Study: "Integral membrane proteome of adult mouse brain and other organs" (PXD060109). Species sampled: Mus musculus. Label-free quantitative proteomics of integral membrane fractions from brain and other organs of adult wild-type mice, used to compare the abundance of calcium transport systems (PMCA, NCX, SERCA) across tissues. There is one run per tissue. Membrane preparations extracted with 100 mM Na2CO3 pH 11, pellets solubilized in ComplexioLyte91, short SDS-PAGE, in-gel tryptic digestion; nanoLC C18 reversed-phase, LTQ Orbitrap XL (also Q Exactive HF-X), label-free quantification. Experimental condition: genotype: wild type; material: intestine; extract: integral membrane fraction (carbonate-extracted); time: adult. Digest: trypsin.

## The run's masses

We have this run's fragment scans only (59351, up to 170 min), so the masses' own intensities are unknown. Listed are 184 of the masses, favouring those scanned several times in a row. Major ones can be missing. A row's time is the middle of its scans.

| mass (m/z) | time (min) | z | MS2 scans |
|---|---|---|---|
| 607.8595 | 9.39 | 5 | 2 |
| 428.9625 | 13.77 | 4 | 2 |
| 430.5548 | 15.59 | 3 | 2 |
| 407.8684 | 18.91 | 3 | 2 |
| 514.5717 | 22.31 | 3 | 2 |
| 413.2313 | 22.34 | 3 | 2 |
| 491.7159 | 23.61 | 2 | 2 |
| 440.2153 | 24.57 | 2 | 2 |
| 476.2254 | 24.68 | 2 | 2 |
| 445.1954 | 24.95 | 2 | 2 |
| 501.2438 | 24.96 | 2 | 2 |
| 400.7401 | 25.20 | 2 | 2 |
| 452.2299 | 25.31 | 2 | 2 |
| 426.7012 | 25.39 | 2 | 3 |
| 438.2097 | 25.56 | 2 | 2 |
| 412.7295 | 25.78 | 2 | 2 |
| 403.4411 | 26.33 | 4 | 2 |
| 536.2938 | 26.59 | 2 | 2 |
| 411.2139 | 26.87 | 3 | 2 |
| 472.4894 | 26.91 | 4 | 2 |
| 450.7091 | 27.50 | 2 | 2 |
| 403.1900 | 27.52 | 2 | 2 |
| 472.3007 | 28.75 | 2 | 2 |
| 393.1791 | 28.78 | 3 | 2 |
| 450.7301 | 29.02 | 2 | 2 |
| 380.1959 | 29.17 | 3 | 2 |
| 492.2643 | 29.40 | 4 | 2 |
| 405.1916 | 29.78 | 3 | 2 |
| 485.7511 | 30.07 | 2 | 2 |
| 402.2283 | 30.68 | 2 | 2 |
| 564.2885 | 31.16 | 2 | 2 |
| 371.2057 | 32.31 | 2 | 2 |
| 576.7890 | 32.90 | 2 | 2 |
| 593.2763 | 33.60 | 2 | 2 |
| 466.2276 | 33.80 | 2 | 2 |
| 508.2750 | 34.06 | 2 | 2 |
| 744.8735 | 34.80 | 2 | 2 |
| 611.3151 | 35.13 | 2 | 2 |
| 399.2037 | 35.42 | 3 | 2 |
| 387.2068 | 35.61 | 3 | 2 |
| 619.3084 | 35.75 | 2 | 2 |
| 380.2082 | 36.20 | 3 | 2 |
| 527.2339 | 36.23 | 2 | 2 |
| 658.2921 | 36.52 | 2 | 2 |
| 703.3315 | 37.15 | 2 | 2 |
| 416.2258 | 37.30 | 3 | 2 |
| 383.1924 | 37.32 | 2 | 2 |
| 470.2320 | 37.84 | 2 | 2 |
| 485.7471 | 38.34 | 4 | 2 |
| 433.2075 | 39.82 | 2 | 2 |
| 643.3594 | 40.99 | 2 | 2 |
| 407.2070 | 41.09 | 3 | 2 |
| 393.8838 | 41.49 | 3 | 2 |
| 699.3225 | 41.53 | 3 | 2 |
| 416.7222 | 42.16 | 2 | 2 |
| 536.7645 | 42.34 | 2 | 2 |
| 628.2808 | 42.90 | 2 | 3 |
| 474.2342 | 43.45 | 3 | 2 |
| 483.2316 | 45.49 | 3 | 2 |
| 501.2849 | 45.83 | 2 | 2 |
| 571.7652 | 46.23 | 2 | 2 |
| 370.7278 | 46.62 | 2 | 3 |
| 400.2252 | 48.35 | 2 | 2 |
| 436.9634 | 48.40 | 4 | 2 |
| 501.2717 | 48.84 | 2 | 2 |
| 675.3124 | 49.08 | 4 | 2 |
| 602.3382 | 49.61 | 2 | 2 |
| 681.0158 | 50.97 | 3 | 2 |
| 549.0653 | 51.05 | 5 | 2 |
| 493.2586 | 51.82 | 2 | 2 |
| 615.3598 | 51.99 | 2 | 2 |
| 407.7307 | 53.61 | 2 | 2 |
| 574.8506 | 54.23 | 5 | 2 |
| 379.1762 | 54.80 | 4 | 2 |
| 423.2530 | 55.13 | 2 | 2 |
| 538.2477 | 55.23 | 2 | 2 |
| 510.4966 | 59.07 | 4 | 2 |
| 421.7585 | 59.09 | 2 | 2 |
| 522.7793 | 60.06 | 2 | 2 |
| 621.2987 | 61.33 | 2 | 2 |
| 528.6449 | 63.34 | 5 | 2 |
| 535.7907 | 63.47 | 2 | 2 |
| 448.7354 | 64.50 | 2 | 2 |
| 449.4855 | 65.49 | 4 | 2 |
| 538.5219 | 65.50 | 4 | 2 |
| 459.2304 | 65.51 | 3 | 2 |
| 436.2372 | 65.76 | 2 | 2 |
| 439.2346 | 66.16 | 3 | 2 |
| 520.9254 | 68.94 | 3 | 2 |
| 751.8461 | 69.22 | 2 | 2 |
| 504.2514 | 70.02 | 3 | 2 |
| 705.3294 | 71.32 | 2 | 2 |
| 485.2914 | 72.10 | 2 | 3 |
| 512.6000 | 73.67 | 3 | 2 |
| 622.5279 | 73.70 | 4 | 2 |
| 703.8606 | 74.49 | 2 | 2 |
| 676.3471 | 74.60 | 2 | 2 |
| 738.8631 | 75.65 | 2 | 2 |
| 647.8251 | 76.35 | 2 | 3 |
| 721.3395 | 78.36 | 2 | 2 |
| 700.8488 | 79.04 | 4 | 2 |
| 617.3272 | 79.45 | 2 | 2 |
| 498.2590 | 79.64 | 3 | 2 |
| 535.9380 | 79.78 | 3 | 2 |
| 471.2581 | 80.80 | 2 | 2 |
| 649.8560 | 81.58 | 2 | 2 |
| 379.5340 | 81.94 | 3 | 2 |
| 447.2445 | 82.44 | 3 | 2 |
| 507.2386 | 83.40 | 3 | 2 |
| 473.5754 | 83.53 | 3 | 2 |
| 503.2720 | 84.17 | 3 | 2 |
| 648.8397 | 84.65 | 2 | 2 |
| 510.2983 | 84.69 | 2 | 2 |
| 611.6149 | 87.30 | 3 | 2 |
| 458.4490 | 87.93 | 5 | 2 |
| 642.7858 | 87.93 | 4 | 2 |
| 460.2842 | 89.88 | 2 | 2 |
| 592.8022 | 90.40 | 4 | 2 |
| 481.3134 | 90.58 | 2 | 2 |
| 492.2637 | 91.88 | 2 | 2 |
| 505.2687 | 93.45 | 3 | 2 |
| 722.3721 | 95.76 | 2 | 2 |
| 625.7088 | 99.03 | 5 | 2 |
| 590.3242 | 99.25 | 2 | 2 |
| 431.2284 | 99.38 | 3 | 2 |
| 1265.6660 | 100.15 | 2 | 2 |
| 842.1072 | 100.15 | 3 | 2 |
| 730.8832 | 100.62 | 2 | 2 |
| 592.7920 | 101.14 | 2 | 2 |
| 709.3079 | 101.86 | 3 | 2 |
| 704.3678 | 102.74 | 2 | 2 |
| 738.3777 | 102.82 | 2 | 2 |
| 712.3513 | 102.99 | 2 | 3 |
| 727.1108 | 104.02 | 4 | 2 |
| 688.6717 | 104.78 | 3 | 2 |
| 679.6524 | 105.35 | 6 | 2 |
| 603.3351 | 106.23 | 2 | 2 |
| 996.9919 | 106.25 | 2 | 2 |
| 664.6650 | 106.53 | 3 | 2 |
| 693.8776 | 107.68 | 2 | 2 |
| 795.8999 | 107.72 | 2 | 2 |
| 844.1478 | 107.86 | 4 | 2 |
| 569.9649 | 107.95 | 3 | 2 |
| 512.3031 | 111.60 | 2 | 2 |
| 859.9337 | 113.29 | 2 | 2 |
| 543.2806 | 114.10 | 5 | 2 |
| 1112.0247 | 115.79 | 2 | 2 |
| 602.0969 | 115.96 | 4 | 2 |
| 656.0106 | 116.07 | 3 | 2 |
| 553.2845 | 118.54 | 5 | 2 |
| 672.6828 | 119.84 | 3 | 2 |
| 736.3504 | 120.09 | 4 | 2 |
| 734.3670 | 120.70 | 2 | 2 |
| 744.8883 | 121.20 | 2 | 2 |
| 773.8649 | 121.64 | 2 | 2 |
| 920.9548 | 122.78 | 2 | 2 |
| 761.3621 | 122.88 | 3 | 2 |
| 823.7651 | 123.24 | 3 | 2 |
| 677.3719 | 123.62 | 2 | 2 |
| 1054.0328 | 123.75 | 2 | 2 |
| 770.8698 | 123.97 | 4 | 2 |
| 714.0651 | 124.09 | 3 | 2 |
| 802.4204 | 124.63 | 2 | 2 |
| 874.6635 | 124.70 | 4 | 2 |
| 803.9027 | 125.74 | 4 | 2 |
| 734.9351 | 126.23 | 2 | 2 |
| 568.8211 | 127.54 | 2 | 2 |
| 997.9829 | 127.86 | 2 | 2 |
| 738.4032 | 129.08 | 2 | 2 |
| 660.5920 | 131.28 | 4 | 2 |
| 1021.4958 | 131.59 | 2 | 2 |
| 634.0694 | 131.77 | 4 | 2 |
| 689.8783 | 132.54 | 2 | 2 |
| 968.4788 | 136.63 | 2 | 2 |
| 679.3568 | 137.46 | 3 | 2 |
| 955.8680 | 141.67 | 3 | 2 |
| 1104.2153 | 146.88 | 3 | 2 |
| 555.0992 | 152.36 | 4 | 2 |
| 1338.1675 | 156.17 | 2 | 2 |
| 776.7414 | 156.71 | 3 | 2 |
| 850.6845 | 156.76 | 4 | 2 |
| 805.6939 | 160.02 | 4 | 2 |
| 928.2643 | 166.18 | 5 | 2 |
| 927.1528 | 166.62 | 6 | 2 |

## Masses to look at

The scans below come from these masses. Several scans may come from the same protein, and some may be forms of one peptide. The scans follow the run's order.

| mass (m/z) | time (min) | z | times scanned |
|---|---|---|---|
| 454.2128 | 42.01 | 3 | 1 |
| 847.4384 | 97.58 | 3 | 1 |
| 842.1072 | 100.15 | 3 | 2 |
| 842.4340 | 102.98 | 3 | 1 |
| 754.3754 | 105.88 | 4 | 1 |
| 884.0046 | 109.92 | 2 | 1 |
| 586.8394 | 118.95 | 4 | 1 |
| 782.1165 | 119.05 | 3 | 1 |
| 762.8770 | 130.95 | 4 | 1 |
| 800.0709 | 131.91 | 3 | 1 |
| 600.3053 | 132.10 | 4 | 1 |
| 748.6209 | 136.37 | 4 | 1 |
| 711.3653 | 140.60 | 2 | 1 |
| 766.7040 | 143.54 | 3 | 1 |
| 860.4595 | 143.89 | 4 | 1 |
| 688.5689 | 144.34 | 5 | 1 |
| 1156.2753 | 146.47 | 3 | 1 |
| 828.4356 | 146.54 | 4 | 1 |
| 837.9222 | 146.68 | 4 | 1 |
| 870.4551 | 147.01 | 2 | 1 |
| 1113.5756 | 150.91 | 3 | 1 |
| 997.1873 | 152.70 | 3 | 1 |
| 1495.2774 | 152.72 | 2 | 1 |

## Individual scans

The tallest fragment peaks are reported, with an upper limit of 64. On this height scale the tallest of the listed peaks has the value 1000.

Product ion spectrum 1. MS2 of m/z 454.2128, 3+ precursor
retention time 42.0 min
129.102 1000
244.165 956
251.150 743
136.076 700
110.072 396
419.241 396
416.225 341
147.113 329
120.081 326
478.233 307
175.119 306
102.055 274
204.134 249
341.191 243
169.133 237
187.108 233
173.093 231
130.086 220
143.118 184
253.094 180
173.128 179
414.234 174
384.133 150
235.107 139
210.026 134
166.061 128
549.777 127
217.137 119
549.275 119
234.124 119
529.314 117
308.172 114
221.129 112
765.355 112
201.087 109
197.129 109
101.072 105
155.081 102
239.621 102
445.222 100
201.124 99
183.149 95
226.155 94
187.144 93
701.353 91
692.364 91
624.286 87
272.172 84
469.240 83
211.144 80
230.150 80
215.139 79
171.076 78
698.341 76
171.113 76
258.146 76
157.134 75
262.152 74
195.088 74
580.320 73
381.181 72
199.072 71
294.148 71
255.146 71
Fragment matches: 102.055 is imm. E, 110.072 is imm. H, 129.102 is y(1)-H2O, 130.086 is y(1)-NH3, 147.113 is y(1), 217.137 is a(2), 230.150 is y(2)-CH4SO, 239.621 is y(4)++, 294.148 is y(2), 381.181 is y(3), 414.234 is y(4)-CH4SO, 478.233 is y(4), 765.355 is y(7)
Putative peptide: LMDHVGTEPSM(ox)K
Confidence: 90%

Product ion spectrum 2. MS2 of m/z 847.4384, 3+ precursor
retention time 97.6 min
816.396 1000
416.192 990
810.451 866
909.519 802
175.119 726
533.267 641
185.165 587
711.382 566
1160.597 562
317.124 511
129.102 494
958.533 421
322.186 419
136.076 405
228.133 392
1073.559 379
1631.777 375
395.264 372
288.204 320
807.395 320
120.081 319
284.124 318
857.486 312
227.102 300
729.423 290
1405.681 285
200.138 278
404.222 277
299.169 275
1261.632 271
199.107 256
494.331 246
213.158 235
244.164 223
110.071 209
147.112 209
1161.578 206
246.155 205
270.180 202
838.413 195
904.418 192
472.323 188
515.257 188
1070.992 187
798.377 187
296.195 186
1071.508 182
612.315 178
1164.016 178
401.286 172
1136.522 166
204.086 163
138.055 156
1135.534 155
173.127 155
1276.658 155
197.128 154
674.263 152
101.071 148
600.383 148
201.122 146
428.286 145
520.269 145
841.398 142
Fragment matches: 101.071 is imm. Q, 110.071 is imm. H, 136.076 is imm. Y, 175.119 is y(1), 197.128 is internal VP, 199.107 is internal PE-CO, 227.102 is internal PE, 284.124 is internal PEG, 288.204 is y(2), 296.195 is internal VPV, 317.124 is b(2), 395.264 is internal VPVV, 401.286 is y(3), 416.192 is b(3), 472.323 is y(4), 494.331 is internal PVVVV, 600.383 is y(5), 612.315 is b(5), 711.382 is b(6), 729.423 is y(6), 807.395 is y(15)-H2O++, 810.451 is b(7), 816.396 is y(15)++, 857.486 is y(7), 909.519 is b(8), 958.533 is y(8), 1073.559 is y(9), 1160.597 is y(10), 1261.632 is y(11), 1405.681 is y(13), 1631.777 is y(15)
Putative peptide: YH(ox)VPVVVVPEGSTSDTQEQAILR
Confidence: 75%
Competing matches: something unlisted, probability 25%

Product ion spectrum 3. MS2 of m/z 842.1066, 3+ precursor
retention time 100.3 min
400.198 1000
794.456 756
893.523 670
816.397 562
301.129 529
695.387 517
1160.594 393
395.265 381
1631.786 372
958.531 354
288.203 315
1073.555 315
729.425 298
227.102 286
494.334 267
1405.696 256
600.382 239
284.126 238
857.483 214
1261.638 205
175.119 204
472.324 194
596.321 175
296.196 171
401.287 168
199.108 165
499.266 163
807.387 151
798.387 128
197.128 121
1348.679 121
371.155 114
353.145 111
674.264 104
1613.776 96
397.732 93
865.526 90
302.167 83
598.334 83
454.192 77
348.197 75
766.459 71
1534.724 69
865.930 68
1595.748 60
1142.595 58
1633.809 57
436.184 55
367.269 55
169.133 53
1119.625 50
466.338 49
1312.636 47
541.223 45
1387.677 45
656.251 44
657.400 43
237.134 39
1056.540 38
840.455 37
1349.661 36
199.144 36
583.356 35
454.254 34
Fragment matches: 169.133 is internal VP-CO, 175.119 is y(1), 197.128 is internal VP, 199.108 is internal PE-CO, 199.144 is internal VV, 227.102 is internal PE, 237.134 is internal HV, 284.126 is internal PEG, 288.203 is y(2), 296.196 is internal VPV, 301.129 is b(2), 348.197 is b(6)++, 371.155 is internal PEGS, 395.265 is internal VPVV, 397.732 is b(7)++, 400.198 is b(3), 401.287 is y(3), 472.324 is y(4), 494.334 is internal PVVVV, 583.356 is y(5)-NH3, 596.321 is b(5), 600.382 is y(5), 695.387 is b(6), 729.425 is y(6), 766.459 is a(7), 794.456 is b(7), 807.387 is y(15)-H2O++, 816.397 is y(15)++, 840.455 is y(7)-NH3, 857.483 is y(7), 865.526 is a(8), 865.930 is y(16)++, 893.523 is b(8), 958.531 is y(8), 1056.540 is y(9)-NH3, 1073.555 is y(9), 1119.625 is b(10), 1160.594 is y(10), 1261.638 is y(11), 1348.679 is y(12), 1387.677 is y(13)-H2O, 1405.696 is y(13), 1534.724 is y(14), 1613.776 is y(15)-H2O, 1631.786 is y(15)
Putative peptide: YHVPVVVVPEGSTSDTQEQAILR
Confidence: 99%

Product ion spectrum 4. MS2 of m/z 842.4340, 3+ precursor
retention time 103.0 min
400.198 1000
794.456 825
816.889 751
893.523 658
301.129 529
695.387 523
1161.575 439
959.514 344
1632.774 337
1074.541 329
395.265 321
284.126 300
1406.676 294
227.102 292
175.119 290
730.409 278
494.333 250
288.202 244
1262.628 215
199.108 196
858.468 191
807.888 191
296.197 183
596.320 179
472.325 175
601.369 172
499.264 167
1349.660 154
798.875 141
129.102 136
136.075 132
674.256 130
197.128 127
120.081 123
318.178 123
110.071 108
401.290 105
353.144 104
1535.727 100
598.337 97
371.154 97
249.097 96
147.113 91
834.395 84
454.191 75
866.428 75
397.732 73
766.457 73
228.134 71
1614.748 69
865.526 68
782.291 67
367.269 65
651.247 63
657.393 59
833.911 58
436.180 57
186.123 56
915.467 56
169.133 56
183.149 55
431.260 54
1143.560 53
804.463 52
Against scan 3, the neutral mass is about 0.98 Da heavier. Shared peaks include that scan's b(6), b(7), b(7)++, b(8), y(1), y(2), y(3) and y(4). Moved by the same mass: that scan's y(5) to 601.369, y(6) to 730.409, y(7) to 858.468, y(8) to 959.514, y(9) to 1074.541.
Fragment matches: 110.071 is imm. H, 136.075 is imm. Y, 169.133 is internal VP-CO, 175.119 is y(1), 197.128 is internal VP, 199.108 is internal PE-CO, 227.102 is internal PE, 284.126 is internal PEG, 288.202 is y(2), 296.197 is internal VPV, 301.129 is b(2), 371.154 is internal PEGS, 395.265 is internal VPVV, 397.732 is b(7)++, 400.198 is b(3), 401.290 is y(3), 472.325 is y(4), 494.333 is internal PVVVV, 596.320 is b(5), 601.369 is y(5), 695.387 is b(6), 730.409 is y(6), 766.457 is a(7), 794.456 is b(7), 807.888 is y(15)-H2O++, 816.889 is y(15)++, 858.468 is y(7), 865.526 is a(8), 866.428 is y(16)++, 893.523 is b(8), 959.514 is y(8), 1074.541 is y(9), 1143.560 is y(10)-H2O, 1161.575 is y(10), 1262.628 is y(11), 1349.660 is y(12), 1406.676 is y(13), 1535.727 is y(14), 1614.748 is y(15)-H2O, 1632.774 is y(15)
Putative peptide: YHVPVVVVPEGSTSDTQEQ(deam)AILR
Confidence: 99%

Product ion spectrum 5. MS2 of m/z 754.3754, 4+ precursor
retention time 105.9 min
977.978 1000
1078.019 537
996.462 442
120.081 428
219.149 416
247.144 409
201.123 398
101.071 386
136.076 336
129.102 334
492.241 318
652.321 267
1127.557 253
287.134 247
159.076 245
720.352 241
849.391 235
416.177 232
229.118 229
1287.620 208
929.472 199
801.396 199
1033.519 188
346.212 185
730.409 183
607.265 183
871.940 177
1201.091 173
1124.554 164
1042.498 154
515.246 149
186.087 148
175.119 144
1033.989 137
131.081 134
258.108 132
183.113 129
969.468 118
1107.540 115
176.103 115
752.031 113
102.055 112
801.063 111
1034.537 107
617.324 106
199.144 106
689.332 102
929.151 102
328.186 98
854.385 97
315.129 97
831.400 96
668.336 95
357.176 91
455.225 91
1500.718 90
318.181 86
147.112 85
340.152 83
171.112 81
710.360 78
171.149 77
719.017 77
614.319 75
Fragment matches: 101.071 is imm. Q, 102.055 is imm. E, 120.081 is imm. F, 131.081 is a(2), 136.076 is imm. Y, 159.076 is b(2), 171.112 is internal VA, 171.149 is internal VV-CO, 175.119 is y(1), 186.087 is internal GQ, 199.144 is internal VV, 201.123 is internal EV-CO, 219.149 is internal VF-CO, 229.118 is internal EV, 247.144 is internal VF, 258.108 is internal QE, 287.134 is b(3), 315.129 is internal GQE, 318.181 is internal FVA, 328.186 is internal EVV, 346.212 is internal VVF, 357.176 is internal QEV, 416.177 is b(4), 455.225 is internal PDNK, 492.241 is y(4), 515.246 is b(5), 607.265 is y(5), 614.319 is b(6), 652.321 is y(16)+++, 668.336 is internal PDNKNV, 719.017 is y(18)+++, 720.352 is y(6), 752.031 is y(19)+++, 801.063 is y(20)+++, 801.396 is y(20)+++ isotope, 849.391 is y(7), 871.940 is y(14)++, 969.468 is y(16)-NH3++, 977.978 is y(16)++, 996.462 is y(8), 1033.989 is y(17)-NH3++, 1042.498 is y(17)++, 1078.019 is y(18)++, 1107.540 is y(9)-NH3, 1124.554 is y(9), 1127.557 is y(19)++, 1201.091 is y(20)++, 1287.620 is y(10), 1500.718 is y(12)
Putative peptide: TGQEVVFVAEPDNKNVYKFELDTSER
Confidence: 99%

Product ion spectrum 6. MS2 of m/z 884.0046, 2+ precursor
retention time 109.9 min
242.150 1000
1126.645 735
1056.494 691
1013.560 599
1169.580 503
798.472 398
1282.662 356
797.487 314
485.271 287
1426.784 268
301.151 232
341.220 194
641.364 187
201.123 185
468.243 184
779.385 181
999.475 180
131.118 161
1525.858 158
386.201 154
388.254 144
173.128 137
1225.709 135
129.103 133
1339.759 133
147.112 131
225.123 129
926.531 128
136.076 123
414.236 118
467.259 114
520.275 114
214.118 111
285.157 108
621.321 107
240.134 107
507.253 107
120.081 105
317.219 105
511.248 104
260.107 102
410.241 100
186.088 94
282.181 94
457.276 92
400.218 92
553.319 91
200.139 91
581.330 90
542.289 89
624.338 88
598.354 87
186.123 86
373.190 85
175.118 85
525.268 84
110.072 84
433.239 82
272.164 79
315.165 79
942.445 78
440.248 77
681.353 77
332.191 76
Fragment matches: 129.103 is y(1)-H2O, 147.112 is y(1), 173.128 is internal LS-CO, 186.123 is internal NV-CO, 201.123 is internal LS, 214.118 is internal NV, 225.123 is b(2)-NH3, 242.150 is b(2), 282.181 is internal PLA, 301.151 is internal VSN, 315.165 is internal QVS, 317.219 is y(3), 341.220 is b(3), 388.254 is y(4), 400.218 is internal VSNV, 410.241 is b(4)-H2O, 414.236 is internal SNVL, 525.268 is b(5)-NH3, 542.289 is b(5), 624.338 is b(6)-NH3, 641.364 is b(6), 798.472 is y(8), 926.531 is y(9), 1013.560 is y(10), 1126.645 is y(11), 1225.709 is y(12), 1339.759 is y(13), 1426.784 is y(14), 1525.858 is y(15)
Putative peptide: LQVSNVLSQPLAQ(deam)AAVK
Confidence: 85%
Competing matches: LQVSNVLSQ(deam)PLAQAAVK, probability 10%

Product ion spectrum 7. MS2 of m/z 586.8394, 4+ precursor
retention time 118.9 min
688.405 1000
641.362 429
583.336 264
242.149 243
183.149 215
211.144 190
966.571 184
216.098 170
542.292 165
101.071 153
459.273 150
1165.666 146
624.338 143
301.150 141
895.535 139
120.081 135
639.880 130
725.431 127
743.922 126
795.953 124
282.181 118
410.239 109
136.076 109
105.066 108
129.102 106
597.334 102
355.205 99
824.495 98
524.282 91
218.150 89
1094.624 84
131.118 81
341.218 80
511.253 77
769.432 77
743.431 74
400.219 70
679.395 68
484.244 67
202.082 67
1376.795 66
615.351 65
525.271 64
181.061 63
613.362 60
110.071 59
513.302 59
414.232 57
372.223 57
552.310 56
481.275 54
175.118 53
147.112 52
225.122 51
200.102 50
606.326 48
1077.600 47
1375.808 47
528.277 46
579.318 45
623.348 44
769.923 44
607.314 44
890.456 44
Compared with scan 6, this peptide measures about 577.33 Da heavier. Shared peaks include scan 6's b(2), b(3), b(5), b(6) and y(1). Moved by the same mass: scan 6's y(8) to 1375.808 (y(13) here).
Fragment matches: 101.071 is imm. Q, 110.071 is imm. H, 129.102 is y(1)-H2O, 147.112 is y(1), 183.149 is internal PL-CO, 200.102 is internal AQ, 202.082 is internal SN, 211.144 is internal PL, 216.098 is internal SQ, 218.150 is y(2), 225.122 is b(2)-NH3, 242.149 is b(2), 282.181 is internal PLA, 301.150 is internal VSN, 341.218 is b(3), 355.205 is y(3), 400.219 is internal VSNV, 410.239 is b(4)-H2O, 414.232 is internal SNVL, 459.273 is y(13)+++, 481.275 is internal PLAQA, 524.282 is b(5)-H2O, 525.271 is b(5)-NH3, 542.292 is b(5), 552.310 is internal PLAQAA, 579.318 is y(5)-H2O, 583.336 is y(11)++, 597.334 is y(5), 613.362 is a(6), 623.348 is b(6)-H2O, 624.338 is b(6)-NH3, 639.880 is y(12)++, 641.362 is b(6), 679.395 is y(13)-H2O++, 688.405 is y(13)++, 725.431 is y(6), 743.431 is y(14)-H2O++, 743.922 is y(14)-NH3++, 795.953 is y(15)++, 824.495 is y(7), 895.535 is y(8), 966.571 is y(9), 1077.600 is y(10)-NH3, 1094.624 is y(10), 1165.666 is y(11), 1375.808 is y(13)
Putative peptide: LQVSNVLSQPLAQAAVKLEHAK
Confidence: 99%

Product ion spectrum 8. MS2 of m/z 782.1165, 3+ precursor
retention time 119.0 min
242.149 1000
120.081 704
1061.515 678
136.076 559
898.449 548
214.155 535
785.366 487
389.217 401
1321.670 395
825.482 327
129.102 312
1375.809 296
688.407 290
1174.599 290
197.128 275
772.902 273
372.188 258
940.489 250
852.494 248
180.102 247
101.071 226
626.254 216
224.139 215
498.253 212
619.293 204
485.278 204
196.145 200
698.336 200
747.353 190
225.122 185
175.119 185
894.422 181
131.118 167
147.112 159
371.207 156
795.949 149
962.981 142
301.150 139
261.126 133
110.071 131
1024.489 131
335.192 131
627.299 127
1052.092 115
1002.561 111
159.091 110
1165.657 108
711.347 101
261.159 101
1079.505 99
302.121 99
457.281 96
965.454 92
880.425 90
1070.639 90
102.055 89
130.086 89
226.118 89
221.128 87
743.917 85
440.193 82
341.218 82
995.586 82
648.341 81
Same neutral mass as scan 7, in a different charge state and at about the same time. The peaks in common include that scan's b(2), b(3), y(1), y(11), y(13), y(13)++ and y(15)++.
Fragment matches: 101.071 is imm. Q, 102.055 is imm. E, 110.071 is imm. H, 129.102 is y(1)-H2O, 130.086 is y(1)-NH3, 147.112 is y(1), 214.155 is a(2), 224.139 is b(2)-H2O, 225.122 is b(2)-NH3, 242.149 is b(2), 301.150 is internal VSN, 341.218 is b(3), 688.407 is y(13)++, 743.917 is y(14)-NH3++, 795.949 is y(15)++, 852.494 is y(16)++, 1002.561 is y(19)++, 1052.092 is y(20)++, 1165.657 is y(11), 1375.809 is y(13)
Putative peptide: LQVSNVLSQPLAQAAVKLEHAK
Confidence: 90%
Another precursor seems to contribute: QLFLYLSAEYSTK, charge 2, m/z 781.91; its peaks: 335.192 is y(3), 389.217 is b(3), 498.253 is y(4), 627.299 is y(5), 698.336 is y(6), 785.366 is y(7), 898.449 is y(8), 1061.515 is y(9), 1174.599 is y(10), 1321.670 is y(11)

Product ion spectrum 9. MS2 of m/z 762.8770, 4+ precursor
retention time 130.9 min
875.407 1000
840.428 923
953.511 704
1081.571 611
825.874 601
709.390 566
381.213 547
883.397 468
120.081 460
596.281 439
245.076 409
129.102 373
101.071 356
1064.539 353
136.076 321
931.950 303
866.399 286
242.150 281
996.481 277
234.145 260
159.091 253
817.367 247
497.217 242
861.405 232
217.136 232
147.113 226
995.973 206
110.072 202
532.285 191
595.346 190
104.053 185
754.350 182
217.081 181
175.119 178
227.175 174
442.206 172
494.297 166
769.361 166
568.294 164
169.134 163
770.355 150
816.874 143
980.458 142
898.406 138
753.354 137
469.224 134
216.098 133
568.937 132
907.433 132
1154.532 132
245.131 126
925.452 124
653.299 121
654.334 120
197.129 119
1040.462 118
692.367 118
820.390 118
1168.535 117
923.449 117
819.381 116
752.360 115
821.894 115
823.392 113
Fragment matches: nothing assigned
Putative peptide: no peptide assigned

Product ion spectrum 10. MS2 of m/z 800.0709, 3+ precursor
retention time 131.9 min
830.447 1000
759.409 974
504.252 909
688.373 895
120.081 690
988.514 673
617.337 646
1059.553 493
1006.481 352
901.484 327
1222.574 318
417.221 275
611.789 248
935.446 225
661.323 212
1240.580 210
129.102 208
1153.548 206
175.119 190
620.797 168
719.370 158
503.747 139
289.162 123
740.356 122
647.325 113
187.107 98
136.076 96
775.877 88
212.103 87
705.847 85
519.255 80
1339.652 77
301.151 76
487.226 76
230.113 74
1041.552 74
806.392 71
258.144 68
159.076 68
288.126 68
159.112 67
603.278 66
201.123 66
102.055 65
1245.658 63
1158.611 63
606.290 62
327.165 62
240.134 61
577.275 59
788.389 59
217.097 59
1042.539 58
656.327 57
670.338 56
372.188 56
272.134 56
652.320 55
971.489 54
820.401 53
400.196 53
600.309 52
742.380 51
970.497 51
Fragment matches: 102.055 is imm. E, 120.081 is imm. F, 159.076 is internal AS, 159.112 is internal SV-CO, 175.119 is y(1), 187.107 is internal SV, 201.123 is internal SL, 212.103 is internal ASA-H2O, 230.113 is internal ASA, 240.134 is internal SVA-H2O, 258.144 is internal SVA, 272.134 is y(2)-NH3, 289.162 is y(2), 301.151 is internal ASAA, 400.196 is y(3)-NH3, 417.221 is y(3), 487.226 is y(4)-NH3, 503.747 is b(9)++, 504.252 is y(4), 519.255 is b(4), 577.275 is b(10)++, 600.309 is y(5)-NH3, 606.290 is b(5), 611.789 is b(11)-H2O++, 617.337 is y(5), 620.797 is b(11)++, 661.323 is b(12)-H2O++, 670.338 is y(20)+++, 688.373 is y(6), 705.847 is b(13)++, 719.370 is b(6), 740.356 is b(14)-H2O++, 742.380 is y(7)-NH3, 759.409 is y(7), 775.877 is b(15)-H2O++, 788.389 is b(7)-H2O, 820.401 is b(16)++, 830.447 is y(8), 901.484 is y(9), 935.446 is b(8), 970.497 is y(10)-H2O, 971.489 is y(10)-NH3, 988.514 is y(10), 1006.481 is b(9), 1041.552 is y(11)-H2O, 1059.553 is y(11), 1153.548 is b(10), 1158.611 is y(12), 1222.574 is b(11)-H2O, 1240.580 is b(11), 1245.658 is y(13), 1339.652 is b(12)
Putative peptide: KNFESLSEAFSVASAAAALSQNR
Confidence: 99%

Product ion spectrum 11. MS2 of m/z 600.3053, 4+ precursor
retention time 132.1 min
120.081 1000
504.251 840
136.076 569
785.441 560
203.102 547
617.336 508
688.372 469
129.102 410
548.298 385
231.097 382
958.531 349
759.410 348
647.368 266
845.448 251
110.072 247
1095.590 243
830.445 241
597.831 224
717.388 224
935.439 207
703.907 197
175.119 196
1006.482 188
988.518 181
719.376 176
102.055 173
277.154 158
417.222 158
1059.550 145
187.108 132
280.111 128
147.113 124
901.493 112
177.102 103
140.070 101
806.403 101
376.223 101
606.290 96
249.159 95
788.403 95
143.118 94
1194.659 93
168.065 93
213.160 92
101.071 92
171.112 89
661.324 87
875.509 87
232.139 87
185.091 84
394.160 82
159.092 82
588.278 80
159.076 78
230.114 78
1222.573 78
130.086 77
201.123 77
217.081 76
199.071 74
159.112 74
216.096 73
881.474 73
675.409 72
The same neutral mass as scan 10, in a different charge state and at about the same time. Recurring here: that scan's y(4), y(5), y(6), y(7), y(8), y(9), y(10) and y(11).
Fragment matches: 101.071 is imm. Q, 102.055 is imm. E, 120.081 is imm. F, 143.118 is internal VA-CO, 159.076 is internal AS, 159.112 is internal SV-CO, 171.112 is internal VA, 175.119 is y(1), 187.108 is internal SV, 199.071 is internal ES-H2O, 201.123 is internal SL, 216.096 is internal SQ, 217.081 is internal ES, 230.114 is internal ASA, 417.222 is y(3), 504.251 is y(4), 588.278 is b(5)-H2O, 606.290 is b(5), 617.336 is y(5), 661.324 is b(12)-H2O++, 688.372 is y(6), 719.376 is b(6), 759.410 is y(7), 806.403 is b(7), 830.445 is y(8), 901.493 is y(9), 935.439 is b(8), 988.518 is y(10), 1006.482 is b(9), 1059.550 is y(11), 1222.573 is b(11)-H2O
Putative peptide: KNFESLSEAFSVASAAAALSQNR
Confidence: 99%
Another precursor seems to contribute: TEYLVVHLQGSLVEGR, charge 3, m/z 600.66; its peaks: 231.097 is b(2), 232.139 is y(2), 394.160 is b(3), 717.388 is y(7), 845.448 is y(8), 958.531 is y(9), 1095.590 is y(10), 1194.659 is y(11)

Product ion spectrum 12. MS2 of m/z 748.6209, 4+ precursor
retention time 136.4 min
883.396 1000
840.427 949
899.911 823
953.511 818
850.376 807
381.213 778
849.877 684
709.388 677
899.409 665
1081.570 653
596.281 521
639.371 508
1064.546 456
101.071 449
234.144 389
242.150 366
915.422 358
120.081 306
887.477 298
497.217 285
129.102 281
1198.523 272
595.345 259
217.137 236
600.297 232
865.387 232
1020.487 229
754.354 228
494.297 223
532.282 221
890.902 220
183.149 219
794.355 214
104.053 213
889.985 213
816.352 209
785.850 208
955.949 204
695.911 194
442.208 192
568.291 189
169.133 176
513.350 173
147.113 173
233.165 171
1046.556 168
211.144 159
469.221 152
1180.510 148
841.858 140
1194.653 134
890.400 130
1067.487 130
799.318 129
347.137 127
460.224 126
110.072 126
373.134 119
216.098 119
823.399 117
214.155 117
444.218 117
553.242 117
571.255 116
Fragment matches: 101.071 is imm. Q, 104.053 is imm. M, 110.072 is imm. H, 120.081 is imm. F, 129.102 is y(1)-H2O, 147.113 is y(1), 214.155 is internal IQ-CO, 216.098 is internal NT, 217.137 is a(2), 234.144 is y(2), 242.150 is internal IQ, 347.137 is internal MNT, 373.134 is internal EDQ, 381.213 is y(3), 460.224 is internal LMNT, 469.221 is a(4), 494.297 is y(4), 497.217 is b(4), 532.282 is y(9)-H2O++, 568.291 is a(5), 595.345 is y(5), 596.281 is b(5), 709.388 is y(6), 754.354 is b(7), 785.850 is b(14)++, 823.399 is y(7)-NH3, 840.427 is y(7), 849.877 is b(15)++, 850.376 is b(15)++ isotope, 865.387 is b(8)-H2O, 883.396 is b(8), 890.400 is b(16)-H2O++, 890.902 is b(16)-NH3++, 899.409 is b(16)++, 899.911 is b(16)++ isotope, 953.511 is y(8), 955.949 is b(17)++, 1064.546 is y(9)-NH3, 1067.487 is b(10), 1081.570 is y(9), 1180.510 is b(11)-H2O, 1194.653 is y(10), 1198.523 is b(11)
Putative peptide: LMDHVGTEPSMKEDQVIQLMNTIFSK
Confidence: 99%

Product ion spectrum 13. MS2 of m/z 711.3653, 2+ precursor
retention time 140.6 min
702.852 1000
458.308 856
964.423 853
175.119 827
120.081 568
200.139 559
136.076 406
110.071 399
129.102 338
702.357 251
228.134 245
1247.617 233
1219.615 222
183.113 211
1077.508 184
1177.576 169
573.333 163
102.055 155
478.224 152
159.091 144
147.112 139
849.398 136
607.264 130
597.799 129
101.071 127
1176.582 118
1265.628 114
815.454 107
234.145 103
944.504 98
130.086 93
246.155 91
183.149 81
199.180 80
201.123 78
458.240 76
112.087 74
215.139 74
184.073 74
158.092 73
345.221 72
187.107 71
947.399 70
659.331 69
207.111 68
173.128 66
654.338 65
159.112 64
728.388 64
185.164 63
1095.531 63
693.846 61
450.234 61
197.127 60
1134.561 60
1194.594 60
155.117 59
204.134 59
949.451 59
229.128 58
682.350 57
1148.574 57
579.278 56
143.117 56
Fragment matches: 102.055 is imm. E, 112.087 is imm. R-NH3, 158.092 is y(1)-NH3, 175.119 is y(1), 200.139 is a(2), 228.134 is b(2), 229.128 is y(2)-NH3, 246.155 is y(2), 345.221 is y(3), 450.234 is a(4), 458.308 is y(4), 478.224 is b(4), 573.333 is y(5), 579.278 is a(5), 597.799 is y(10)++, 607.264 is b(5), 654.338 is y(11)++, 702.357 is precursor-H2O++, 702.852 is precursor-NH3++, 815.454 is y(7), 849.398 is b(7), 944.504 is y(8), 947.399 is b(8)-NH3, 964.423 is b(8), 1077.508 is b(9), 1095.531 is y(9), 1148.574 is a(10), 1176.582 is b(10), 1177.576 is y(10)-NH3, 1194.594 is y(10), 1219.615 is a(11), 1247.617 is b(11)
Putative peptide: NIVEEIEDLVAR plus a sodium ion in place of a proton (+21.982 Da), site not determined
Confidence: 90%

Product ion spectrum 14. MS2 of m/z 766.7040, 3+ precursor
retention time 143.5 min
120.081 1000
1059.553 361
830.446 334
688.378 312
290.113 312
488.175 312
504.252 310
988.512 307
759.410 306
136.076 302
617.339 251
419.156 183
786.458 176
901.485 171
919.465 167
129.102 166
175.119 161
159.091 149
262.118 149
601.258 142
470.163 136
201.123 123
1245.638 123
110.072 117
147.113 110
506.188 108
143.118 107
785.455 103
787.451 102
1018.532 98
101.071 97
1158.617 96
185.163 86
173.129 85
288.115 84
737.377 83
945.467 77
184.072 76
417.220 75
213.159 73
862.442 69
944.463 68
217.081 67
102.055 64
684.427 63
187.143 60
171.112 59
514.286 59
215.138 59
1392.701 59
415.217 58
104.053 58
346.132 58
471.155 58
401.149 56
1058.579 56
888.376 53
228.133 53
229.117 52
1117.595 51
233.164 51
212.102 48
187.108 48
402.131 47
Relative to scan 10, this peptide measures about 100.10 Da lighter. The peaks in common include scan 10's y(6), y(7), y(8), y(9), y(10), y(11), y(12) and y(13). Moved by the same mass: that scan's b(4) to 419.156 (b(3) here), b(5) to 506.188 (b(4) here).
Fragment matches: 101.071 is imm. Q, 102.055 is imm. E, 120.081 is imm. F, 143.118 is internal VA-CO, 171.112 is internal VA, 173.129 is internal SL-CO, 175.119 is y(1), 187.108 is internal SV, 201.123 is internal SL, 217.081 is internal ES, 262.118 is a(2), 290.113 is b(2), 401.149 is b(3)-H2O, 402.131 is b(3)-NH3, 417.220 is y(3), 419.156 is b(3), 488.175 is b(4)-H2O, 504.252 is y(4), 506.188 is b(4), 601.258 is b(5)-H2O, 617.339 is y(5), 688.378 is y(6), 759.410 is y(7), 830.446 is y(8), 888.376 is b(8)-H2O, 901.485 is y(9), 988.512 is y(10), 1059.553 is y(11), 1158.617 is y(12), 1245.638 is y(13)
Putative peptide: (fo)-NFESLSEAFSVASAAAALSQNR
Confidence: 85%
Competing matches: something unlisted, probability 15%

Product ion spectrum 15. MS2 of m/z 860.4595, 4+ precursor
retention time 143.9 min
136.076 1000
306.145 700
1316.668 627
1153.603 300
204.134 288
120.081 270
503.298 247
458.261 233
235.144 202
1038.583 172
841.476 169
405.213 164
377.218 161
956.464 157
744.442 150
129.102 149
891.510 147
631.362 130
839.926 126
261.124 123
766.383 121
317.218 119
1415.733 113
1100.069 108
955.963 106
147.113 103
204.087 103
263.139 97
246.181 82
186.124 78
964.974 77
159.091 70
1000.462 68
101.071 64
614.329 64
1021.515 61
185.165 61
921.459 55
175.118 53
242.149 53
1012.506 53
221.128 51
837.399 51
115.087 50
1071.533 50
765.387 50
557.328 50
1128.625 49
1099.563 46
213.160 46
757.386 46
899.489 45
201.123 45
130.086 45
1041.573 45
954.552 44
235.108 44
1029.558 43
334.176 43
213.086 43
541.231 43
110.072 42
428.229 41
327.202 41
Fragment matches: 101.071 is imm. Q, 120.081 is imm. F, 129.102 is y(1)-H2O, 130.086 is y(1)-NH3, 136.076 is imm. Y, 147.113 is y(1), 246.181 is y(2), 306.145 is internal SAF, 327.202 is internal VQV, 458.261 is y(4), 557.328 is y(5), 614.329 is b(11)-NH3++, 757.386 is b(14)-H2O++, 766.383 is b(14)++, 839.926 is b(15)++, 841.476 is y(8), 921.459 is b(16)++, 954.552 is y(9), 955.963 is b(17)-H2O++, 956.464 is b(17)-NH3++, 964.974 is b(17)++, 1012.506 is b(18)-H2O++, 1021.515 is b(18)++, 1099.563 is b(20)++, 1100.069 is b(20)++ isotope, 1128.625 is y(11)
Putative peptide: KASLDRPFTDLESAFYSIVGLSSLGVQVPDVK
Confidence: 90%

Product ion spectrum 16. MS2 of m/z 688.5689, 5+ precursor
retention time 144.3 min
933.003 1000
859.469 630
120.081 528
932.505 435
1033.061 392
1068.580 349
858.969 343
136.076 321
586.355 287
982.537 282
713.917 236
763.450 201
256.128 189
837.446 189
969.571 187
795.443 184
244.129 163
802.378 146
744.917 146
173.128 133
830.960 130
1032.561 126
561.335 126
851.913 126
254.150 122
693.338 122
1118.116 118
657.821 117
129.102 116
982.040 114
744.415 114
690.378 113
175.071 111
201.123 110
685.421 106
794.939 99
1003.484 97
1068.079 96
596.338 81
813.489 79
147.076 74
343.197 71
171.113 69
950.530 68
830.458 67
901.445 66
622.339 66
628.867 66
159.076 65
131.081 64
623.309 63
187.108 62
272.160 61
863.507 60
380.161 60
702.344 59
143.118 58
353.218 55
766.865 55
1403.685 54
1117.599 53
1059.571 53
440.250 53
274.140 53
Fragment matches: 120.081 is imm. F, 129.102 is y(1)-H2O, 131.081 is a(2), 136.076 is imm. Y, 159.076 is b(2), 254.150 is b(3)-H2O, 272.160 is b(3), 343.197 is internal DVK, 440.250 is internal PDVK, 586.355 is y(5), 623.309 is b(11)++, 628.867 is y(12)++, 657.821 is b(12)-H2O++, 685.421 is y(6), 693.338 is b(13)-H2O++, 702.344 is b(13)++, 713.917 is y(14)++, 763.450 is y(15)++, 766.865 is b(14)-H2O++, 813.489 is y(7), 863.507 is y(17)++, 969.571 is y(9), 1003.484 is b(9), 1403.685 is b(13)
Putative peptide: ASLDRPFTDLESAFYSIVGLSSLGVQVPDVKK
Confidence: 90%
Another precursor seems to contribute: IKEDEDDKTVMDLAVVLFETATLR, charge 4, m/z 688.61; its peaks: 561.335 is y(5), 690.378 is y(6), 837.446 is y(7), 950.530 is y(8)

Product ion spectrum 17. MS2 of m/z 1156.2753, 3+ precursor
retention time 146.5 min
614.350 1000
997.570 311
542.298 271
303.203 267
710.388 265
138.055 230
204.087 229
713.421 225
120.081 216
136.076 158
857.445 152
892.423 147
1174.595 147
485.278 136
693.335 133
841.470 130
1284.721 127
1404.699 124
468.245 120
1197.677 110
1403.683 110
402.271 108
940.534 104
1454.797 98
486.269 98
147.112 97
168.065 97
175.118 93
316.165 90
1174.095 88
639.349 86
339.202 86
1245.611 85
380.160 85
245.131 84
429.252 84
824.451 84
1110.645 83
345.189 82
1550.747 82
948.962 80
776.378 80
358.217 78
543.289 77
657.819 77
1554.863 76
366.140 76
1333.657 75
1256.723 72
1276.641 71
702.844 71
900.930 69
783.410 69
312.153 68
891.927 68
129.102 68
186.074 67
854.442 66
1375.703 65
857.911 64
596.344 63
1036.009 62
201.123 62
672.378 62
Relative to scan 16, this peptide measures about 28.00 Da heavier. Shared peaks include scan 16's b(13). Moved by the same mass: that scan's y(5) to 614.350, y(6) to 713.421, y(7) to 841.470, y(9) to 997.570.
Fragment matches: 120.081 is imm. F, 129.102 is y(1)-H2O, 136.076 is imm. Y, 147.112 is y(1), 201.123 is internal SL, 245.131 is internal PF, 303.203 is y(2), 312.153 is internal VPD, 402.271 is y(3), 468.245 is internal PDVK(fo), 543.289 is b(5), 596.344 is y(5)-H2O, 614.350 is y(5), 657.819 is b(12)-H2O++, 693.335 is b(13)-H2O++, 713.421 is y(6), 824.451 is y(7)-NH3, 841.470 is y(7), 891.927 is b(16)-H2O++, 892.423 is b(16)-NH3++, 900.930 is b(16)++, 940.534 is y(8), 948.962 is b(17)-NH3++, 997.570 is y(9), 1110.645 is y(10), 1197.677 is y(11), 1245.611 is b(11), 1284.721 is y(12), 1403.683 is b(13), 1454.797 is y(14), 1550.747 is b(14)
Putative peptide: ASLDRPFTDLESAFYSIVGLSSLGVQVPDVK(fo)K
Confidence: 90%

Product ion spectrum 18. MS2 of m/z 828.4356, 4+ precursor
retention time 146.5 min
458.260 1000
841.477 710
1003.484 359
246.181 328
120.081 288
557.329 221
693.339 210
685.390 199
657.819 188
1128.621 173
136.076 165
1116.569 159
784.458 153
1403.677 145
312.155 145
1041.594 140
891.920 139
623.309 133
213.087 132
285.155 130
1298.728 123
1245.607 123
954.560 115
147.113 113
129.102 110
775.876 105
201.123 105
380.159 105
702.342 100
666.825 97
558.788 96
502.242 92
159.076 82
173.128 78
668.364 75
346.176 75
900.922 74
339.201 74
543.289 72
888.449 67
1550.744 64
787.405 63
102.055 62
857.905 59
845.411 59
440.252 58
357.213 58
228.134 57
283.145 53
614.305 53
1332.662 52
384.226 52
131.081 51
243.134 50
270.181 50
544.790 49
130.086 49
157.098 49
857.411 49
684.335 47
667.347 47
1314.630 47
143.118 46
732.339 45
Relative to scan 16, this peptide measures about 128.09 Da lighter. Recurring here: scan 16's b(2), b(9), b(11)++, b(13) and b(13)++. Moved by the same mass: scan 16's y(5) to 458.260 (y(4) here), y(6) to 557.329 (y(5) here), y(7) to 685.390 (y(6) here), y(9) to 841.477 (y(8) here).
Fragment matches: 102.055 is imm. E, 120.081 is imm. F, 129.102 is y(1)-H2O, 130.086 is y(1)-NH3, 131.081 is a(2), 136.076 is imm. Y, 147.113 is y(1), 157.098 is internal VG, 159.076 is b(2), 173.128 is internal SL-CO, 201.123 is internal SL, 213.087 is internal PD, 228.134 is internal VQ, 243.134 is internal LE, 246.181 is y(2), 270.181 is internal IVG, 285.155 is internal GVQ, 312.155 is internal VPD, 346.176 is internal PFT, 357.213 is internal SIVG, 384.226 is internal GVQV, 440.252 is y(4)-H2O, 458.260 is y(4), 502.242 is b(9)++, 543.289 is b(5), 557.329 is y(5), 558.788 is b(10)++, 614.305 is b(11)-H2O++, 623.309 is b(11)++, 657.819 is b(12)-H2O++, 666.825 is b(12)++, 668.364 is y(6)-NH3, 685.390 is y(6), 693.339 is b(13)-H2O++, 702.342 is b(13)++, 775.876 is b(14)++, 784.458 is y(7), 787.405 is b(7), 841.477 is y(8), 857.411 is b(15)++, 857.905 is b(15)++ isotope, 888.449 is b(8), 891.920 is b(16)-H2O++, 900.922 is b(16)++, 954.560 is y(9), 1003.484 is b(9), 1041.594 is y(10), 1116.569 is b(10), 1128.621 is y(11), 1245.607 is b(11), 1298.728 is y(13), 1314.630 is b(12)-H2O, 1403.677 is b(13), 1550.744 is b(14)
Putative peptide: ASLDRPFTDLESAFYSIVGLSSLGVQVPDVK
Confidence: 99%

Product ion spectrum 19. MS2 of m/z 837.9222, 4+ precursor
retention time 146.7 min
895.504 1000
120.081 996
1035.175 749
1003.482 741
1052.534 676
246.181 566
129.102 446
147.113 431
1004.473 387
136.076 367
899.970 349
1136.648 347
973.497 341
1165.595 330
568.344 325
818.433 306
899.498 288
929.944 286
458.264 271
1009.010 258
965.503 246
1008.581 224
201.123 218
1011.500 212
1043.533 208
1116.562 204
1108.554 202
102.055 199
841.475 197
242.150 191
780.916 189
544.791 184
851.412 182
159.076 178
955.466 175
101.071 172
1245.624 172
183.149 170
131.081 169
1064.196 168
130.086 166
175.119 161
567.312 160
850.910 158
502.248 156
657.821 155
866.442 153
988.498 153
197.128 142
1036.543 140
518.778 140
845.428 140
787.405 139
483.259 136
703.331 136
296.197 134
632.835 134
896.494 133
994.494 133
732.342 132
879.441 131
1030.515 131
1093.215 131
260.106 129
Fragment matches: 101.071 is imm. Q, 102.055 is imm. E, 120.081 is imm. F, 129.102 is y(1)-H2O, 130.086 is y(1)-NH3, 131.081 is a(2), 136.076 is imm. Y, 147.113 is y(1), 159.076 is b(2), 197.128 is internal VP, 201.123 is internal SL, 246.181 is y(2), 502.248 is b(9)++, 657.821 is b(12)-H2O++, 703.331 is internal PFTDLE, 787.405 is b(7), 818.433 is y(16)++, 879.441 is y(8), 899.970 is y(17)++, 973.497 is y(18)++, 1003.482 is b(9), 1009.010 is y(19)++, 1043.533 is y(20)-H2O++, 1052.534 is y(20)++, 1064.196 is y(29)+++, 1093.215 is y(30)+++, 1108.554 is y(21)-NH3++, 1116.562 is b(10), 1245.624 is b(11)
Putative peptide: ASLDRPFTDLESAFYSIVGLSSLGVQVPDVK + a calcium ion in place of two protons (+37.947 Da) (site open)
Confidence: 40%
Competing matches: something unlisted, probability 60%

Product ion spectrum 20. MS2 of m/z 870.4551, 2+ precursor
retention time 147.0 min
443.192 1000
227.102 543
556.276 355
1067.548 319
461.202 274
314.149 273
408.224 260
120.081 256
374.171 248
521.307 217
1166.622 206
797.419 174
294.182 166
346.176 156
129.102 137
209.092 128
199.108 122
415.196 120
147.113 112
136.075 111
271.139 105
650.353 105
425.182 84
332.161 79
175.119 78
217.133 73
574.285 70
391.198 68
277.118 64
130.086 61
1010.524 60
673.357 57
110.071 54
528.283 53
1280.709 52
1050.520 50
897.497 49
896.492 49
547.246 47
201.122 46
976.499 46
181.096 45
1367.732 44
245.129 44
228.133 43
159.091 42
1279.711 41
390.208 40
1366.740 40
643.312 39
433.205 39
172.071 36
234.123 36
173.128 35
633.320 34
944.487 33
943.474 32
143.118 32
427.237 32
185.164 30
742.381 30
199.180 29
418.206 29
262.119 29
Fragment matches: 120.081 is imm. F, 129.102 is y(1)-H2O, 130.086 is y(1)-NH3, 147.113 is y(1), 172.071 is internal GN, 173.128 is internal SL-CO, 199.108 is a(2), 201.122 is internal SL, 209.092 is b(2)-H2O, 217.133 is internal PF-CO, 227.102 is b(2), 228.133 is internal LN, 234.123 is internal NF-CO, 245.129 is internal PF, 262.119 is internal NF, 271.139 is internal VGN, 277.118 is internal FE, 294.182 is y(2), 314.149 is internal PFS-H2O, 332.161 is internal PFS, 346.176 is a(3), 374.171 is b(3), 391.198 is y(3)-NH3, 408.224 is y(3), 418.206 is internal GNVF, 433.205 is a(4), 443.192 is b(4)-H2O, 461.202 is b(4), 521.307 is y(4), 556.276 is b(5)-H2O, 574.285 is b(5), 633.320 is y(5)-NH3, 650.353 is y(5), 673.357 is b(6), 797.419 is y(6), 896.492 is y(7), 897.497 is y(7) isotope, 1010.524 is y(8), 1050.520 is y(9)-NH3, 1067.548 is y(9), 1166.622 is y(10), 1279.711 is y(11), 1280.709 is y(11) isotope, 1366.740 is y(12), 1367.732 is y(12) isotope
Putative peptide: (fo)-TPFSLVGNVFELNFK
Confidence: 90%

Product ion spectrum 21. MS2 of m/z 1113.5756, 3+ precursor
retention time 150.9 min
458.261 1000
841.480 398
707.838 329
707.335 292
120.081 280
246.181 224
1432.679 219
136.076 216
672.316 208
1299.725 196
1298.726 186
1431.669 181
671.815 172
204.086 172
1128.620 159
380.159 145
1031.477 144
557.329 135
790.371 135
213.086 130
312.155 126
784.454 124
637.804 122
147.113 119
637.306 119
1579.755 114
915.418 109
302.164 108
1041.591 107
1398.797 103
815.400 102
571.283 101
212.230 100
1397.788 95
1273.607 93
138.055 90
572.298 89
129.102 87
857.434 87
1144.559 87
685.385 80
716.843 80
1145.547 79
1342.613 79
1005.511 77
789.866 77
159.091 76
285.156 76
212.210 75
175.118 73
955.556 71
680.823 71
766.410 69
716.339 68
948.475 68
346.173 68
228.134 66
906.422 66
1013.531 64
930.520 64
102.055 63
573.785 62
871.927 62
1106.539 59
Fragment matches: 102.055 is imm. E, 120.081 is imm. F, 129.102 is y(1)-H2O, 136.076 is imm. Y, 147.113 is y(1), 213.086 is internal PD, 228.134 is internal VQ, 246.181 is y(2), 285.156 is internal GVQ, 312.155 is internal VPD, 346.173 is internal PFT, 458.261 is y(4), 557.329 is y(5), 571.283 is b(5), 637.306 is b(11)++, 637.804 is b(11)++ isotope, 671.815 is b(12)-H2O++, 672.316 is b(12)-NH3++, 680.823 is b(12)++, 685.385 is y(6), 707.335 is b(13)-H2O++, 707.838 is b(13)-H2O++ isotope, 716.339 is b(13)++, 716.843 is b(13)++ isotope, 784.454 is y(7), 789.866 is b(14)++, 790.371 is b(14)++ isotope, 815.400 is b(7), 841.480 is y(8), 1031.477 is b(9), 1041.591 is y(10), 1128.620 is y(11), 1144.559 is b(10), 1273.607 is b(11), 1298.726 is y(13), 1299.725 is y(13) isotope, 1342.613 is b(12)-H2O, 1397.788 is y(14), 1398.797 is y(14) isotope, 1431.669 is b(13), 1432.679 is b(13) isotope
Putative peptide: AS(fo)LDRPFTDLESAFYSIVGLSSLGVQVPDVK
Confidence: 40%
Competing matches: (fo)-ASLDRPFTDLESAFYSIVGLSSLGVQVPDVK, probability 40%; something unlisted, probability 20%

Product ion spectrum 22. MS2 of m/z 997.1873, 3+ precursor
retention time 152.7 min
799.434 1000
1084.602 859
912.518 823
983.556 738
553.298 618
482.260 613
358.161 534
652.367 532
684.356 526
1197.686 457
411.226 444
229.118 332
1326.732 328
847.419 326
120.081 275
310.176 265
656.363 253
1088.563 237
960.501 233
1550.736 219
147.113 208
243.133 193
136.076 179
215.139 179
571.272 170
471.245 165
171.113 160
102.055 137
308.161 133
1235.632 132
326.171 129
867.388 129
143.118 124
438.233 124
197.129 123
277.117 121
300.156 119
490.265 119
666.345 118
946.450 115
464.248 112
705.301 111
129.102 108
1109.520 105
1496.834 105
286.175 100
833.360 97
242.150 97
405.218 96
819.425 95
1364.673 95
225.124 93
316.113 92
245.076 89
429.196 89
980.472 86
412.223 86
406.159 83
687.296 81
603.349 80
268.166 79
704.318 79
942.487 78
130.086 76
Fragment matches: 102.055 is imm. E, 120.081 is imm. F, 129.102 is y(1)-H2O, 130.086 is y(1)-NH3, 136.076 is imm. Y, 143.118 is internal LG-CO, 147.113 is y(1), 171.113 is internal LG, 197.129 is internal LT-H2O, 215.139 is internal LT, 225.124 is internal EL-H2O, 229.118 is b(2), 242.150 is internal LQ, 243.133 is internal EL, 245.076 is internal DE, 268.166 is internal LTA-H2O, 277.117 is internal FE, 286.175 is internal LTA, 300.156 is internal ELG, 310.176 is y(2), 316.113 is internal EEG, 358.161 is b(3), 406.159 is internal FEE, 411.226 is y(3), 429.196 is internal EEGL, 464.248 is y(4)-H2O, 471.245 is b(4), 482.260 is y(4), 553.298 is y(5), 652.367 is y(6), 656.363 is a(7), 666.345 is b(7)-H2O, 684.356 is b(7), 799.434 is y(7), 819.425 is a(8), 847.419 is b(8), 912.518 is y(8), 942.487 is b(9)-H2O, 960.501 is b(9), 983.556 is y(9), 1084.602 is y(10), 1088.563 is b(10), 1197.686 is y(11), 1235.632 is b(11), 1326.732 is y(12), 1364.673 is b(12), 1496.834 is y(14), 1550.736 is b(14)
Putative peptide: LDELGGVYLQFEEGLELTALFVAATYK
Confidence: 99%

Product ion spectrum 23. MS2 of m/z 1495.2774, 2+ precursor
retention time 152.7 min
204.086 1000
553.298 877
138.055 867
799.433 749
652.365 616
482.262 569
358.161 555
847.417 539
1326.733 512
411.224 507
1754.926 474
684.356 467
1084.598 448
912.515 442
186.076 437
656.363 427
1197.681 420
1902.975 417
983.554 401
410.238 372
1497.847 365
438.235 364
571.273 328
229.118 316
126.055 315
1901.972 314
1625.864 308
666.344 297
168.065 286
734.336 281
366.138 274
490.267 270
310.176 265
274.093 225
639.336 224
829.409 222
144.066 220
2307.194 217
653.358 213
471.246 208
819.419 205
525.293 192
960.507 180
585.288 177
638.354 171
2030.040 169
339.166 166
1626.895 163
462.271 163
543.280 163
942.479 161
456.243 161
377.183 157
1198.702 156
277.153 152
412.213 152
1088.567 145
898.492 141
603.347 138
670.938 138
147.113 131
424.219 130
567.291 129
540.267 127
Same neutral mass as scan 22, in a different charge state and at about the same time. Recurring here: that scan's y(5), y(6), y(7), y(8), y(9), y(10), y(11) and y(12).
Fragment matches: 147.113 is y(1), 229.118 is b(2), 277.153 is internal YL, 310.176 is y(2), 358.161 is b(3), 377.183 is internal GGVY, 411.224 is y(3), 471.246 is b(4), 482.262 is y(4), 553.298 is y(5), 585.288 is b(6), 652.365 is y(6), 656.363 is a(7), 666.344 is b(7)-H2O, 684.356 is b(7), 799.433 is y(7), 819.419 is a(8), 829.409 is b(8)-H2O, 847.417 is b(8), 912.515 is y(8), 942.479 is b(9)-H2O, 960.507 is b(9), 983.554 is y(9), 1084.598 is y(10), 1088.567 is b(10), 1197.681 is y(11), 1326.733 is y(12), 1625.864 is y(15), 1754.926 is y(16), 1901.972 is y(17), 1902.975 is y(17) isotope, 2030.040 is y(18)
Putative peptide: LDELGGVYLQFEEGLELTALFVAATYK
Confidence: 99%

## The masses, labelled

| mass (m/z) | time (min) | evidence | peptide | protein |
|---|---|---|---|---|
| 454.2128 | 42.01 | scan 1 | LMDHVGTEPSM(ox)K | Rpn2 |
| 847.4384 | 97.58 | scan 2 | YH(ox)VPVVVVPEGSTSDTQEQAILR (uncertain) | Rpn2, if the peptide is right |
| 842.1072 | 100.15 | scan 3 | YHVPVVVVPEGSTSDTQEQAILR | Rpn2 |
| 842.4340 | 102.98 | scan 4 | YHVPVVVVPEGSTSDTQEQ(deam)AILR | Rpn2 |
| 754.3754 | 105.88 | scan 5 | TGQEVVFVAEPDNKNVYKFELDTSER | Rpn2 |
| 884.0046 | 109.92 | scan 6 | LQVSNVLSQPLAQ(deam)AAVK (site uncertain) | Rpn2 |
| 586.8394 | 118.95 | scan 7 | LQVSNVLSQPLAQAAVKLEHAK | Rpn2 |
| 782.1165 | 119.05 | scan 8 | LQVSNVLSQPLAQAAVKLEHAK | Rpn2 |
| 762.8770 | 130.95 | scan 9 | not assigned | - |
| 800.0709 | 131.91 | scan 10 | KNFESLSEAFSVASAAAALSQNR | Rpn2 |
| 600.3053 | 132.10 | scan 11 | KNFESLSEAFSVASAAAALSQNR | Rpn2 |
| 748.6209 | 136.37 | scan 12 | LMDHVGTEPSMKEDQVIQLMNTIFSK | Rpn2 |
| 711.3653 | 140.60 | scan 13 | NIVEEIEDLVAR + a sodium ion in place of a proton (+21.982 Da) (site open) | Rpn2 |
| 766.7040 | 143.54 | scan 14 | (fo)-NFESLSEAFSVASAAAALSQNR | Rpn2 |
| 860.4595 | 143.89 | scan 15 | KASLDRPFTDLESAFYSIVGLSSLGVQVPDVK | Rpn2 |
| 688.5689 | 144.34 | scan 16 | ASLDRPFTDLESAFYSIVGLSSLGVQVPDVKK | Rpn2 |
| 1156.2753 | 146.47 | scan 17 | ASLDRPFTDLESAFYSIVGLSSLGVQVPDVK(fo)K | Rpn2 |
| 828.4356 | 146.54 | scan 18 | ASLDRPFTDLESAFYSIVGLSSLGVQVPDVK | Rpn2 |
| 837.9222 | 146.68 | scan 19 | ASLDRPFTDLESAFYSIVGLSSLGVQVPDVK plus a calcium ion in place of two protons (+37.947 Da), site not determined (only a guess) | Rpn2, if the peptide is right |
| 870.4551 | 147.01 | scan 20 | (fo)-TPFSLVGNVFELNFK | Rpn2 |
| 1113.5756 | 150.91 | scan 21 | AS(fo)LDRPFTDLESAFYSIVGLSSLGVQVPDVK (only a guess) | Rpn2, if the peptide is right |
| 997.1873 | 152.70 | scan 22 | LDELGGVYLQFEEGLELTALFVAATYK | Rpn2 |
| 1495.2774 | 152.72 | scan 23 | LDELGGVYLQFEEGLELTALFVAATYK | Rpn2 |

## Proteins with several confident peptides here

- Scans 1, 3, 4, 5, 6, 7, 8, 10, 11, 12, 13, 14, 15, 16, 17, 18, 20, 22 and 23: 14 peptides of Dolichyl-diphosphooligosaccharide--protein glycosyltransferase subunit 2 (Rpn2, Q9DBG6). These scans cover residues 38-70, 179-311, 323-337 and 443-468 of its 631 residues. Scans 2, 19 and 21 may belong here too.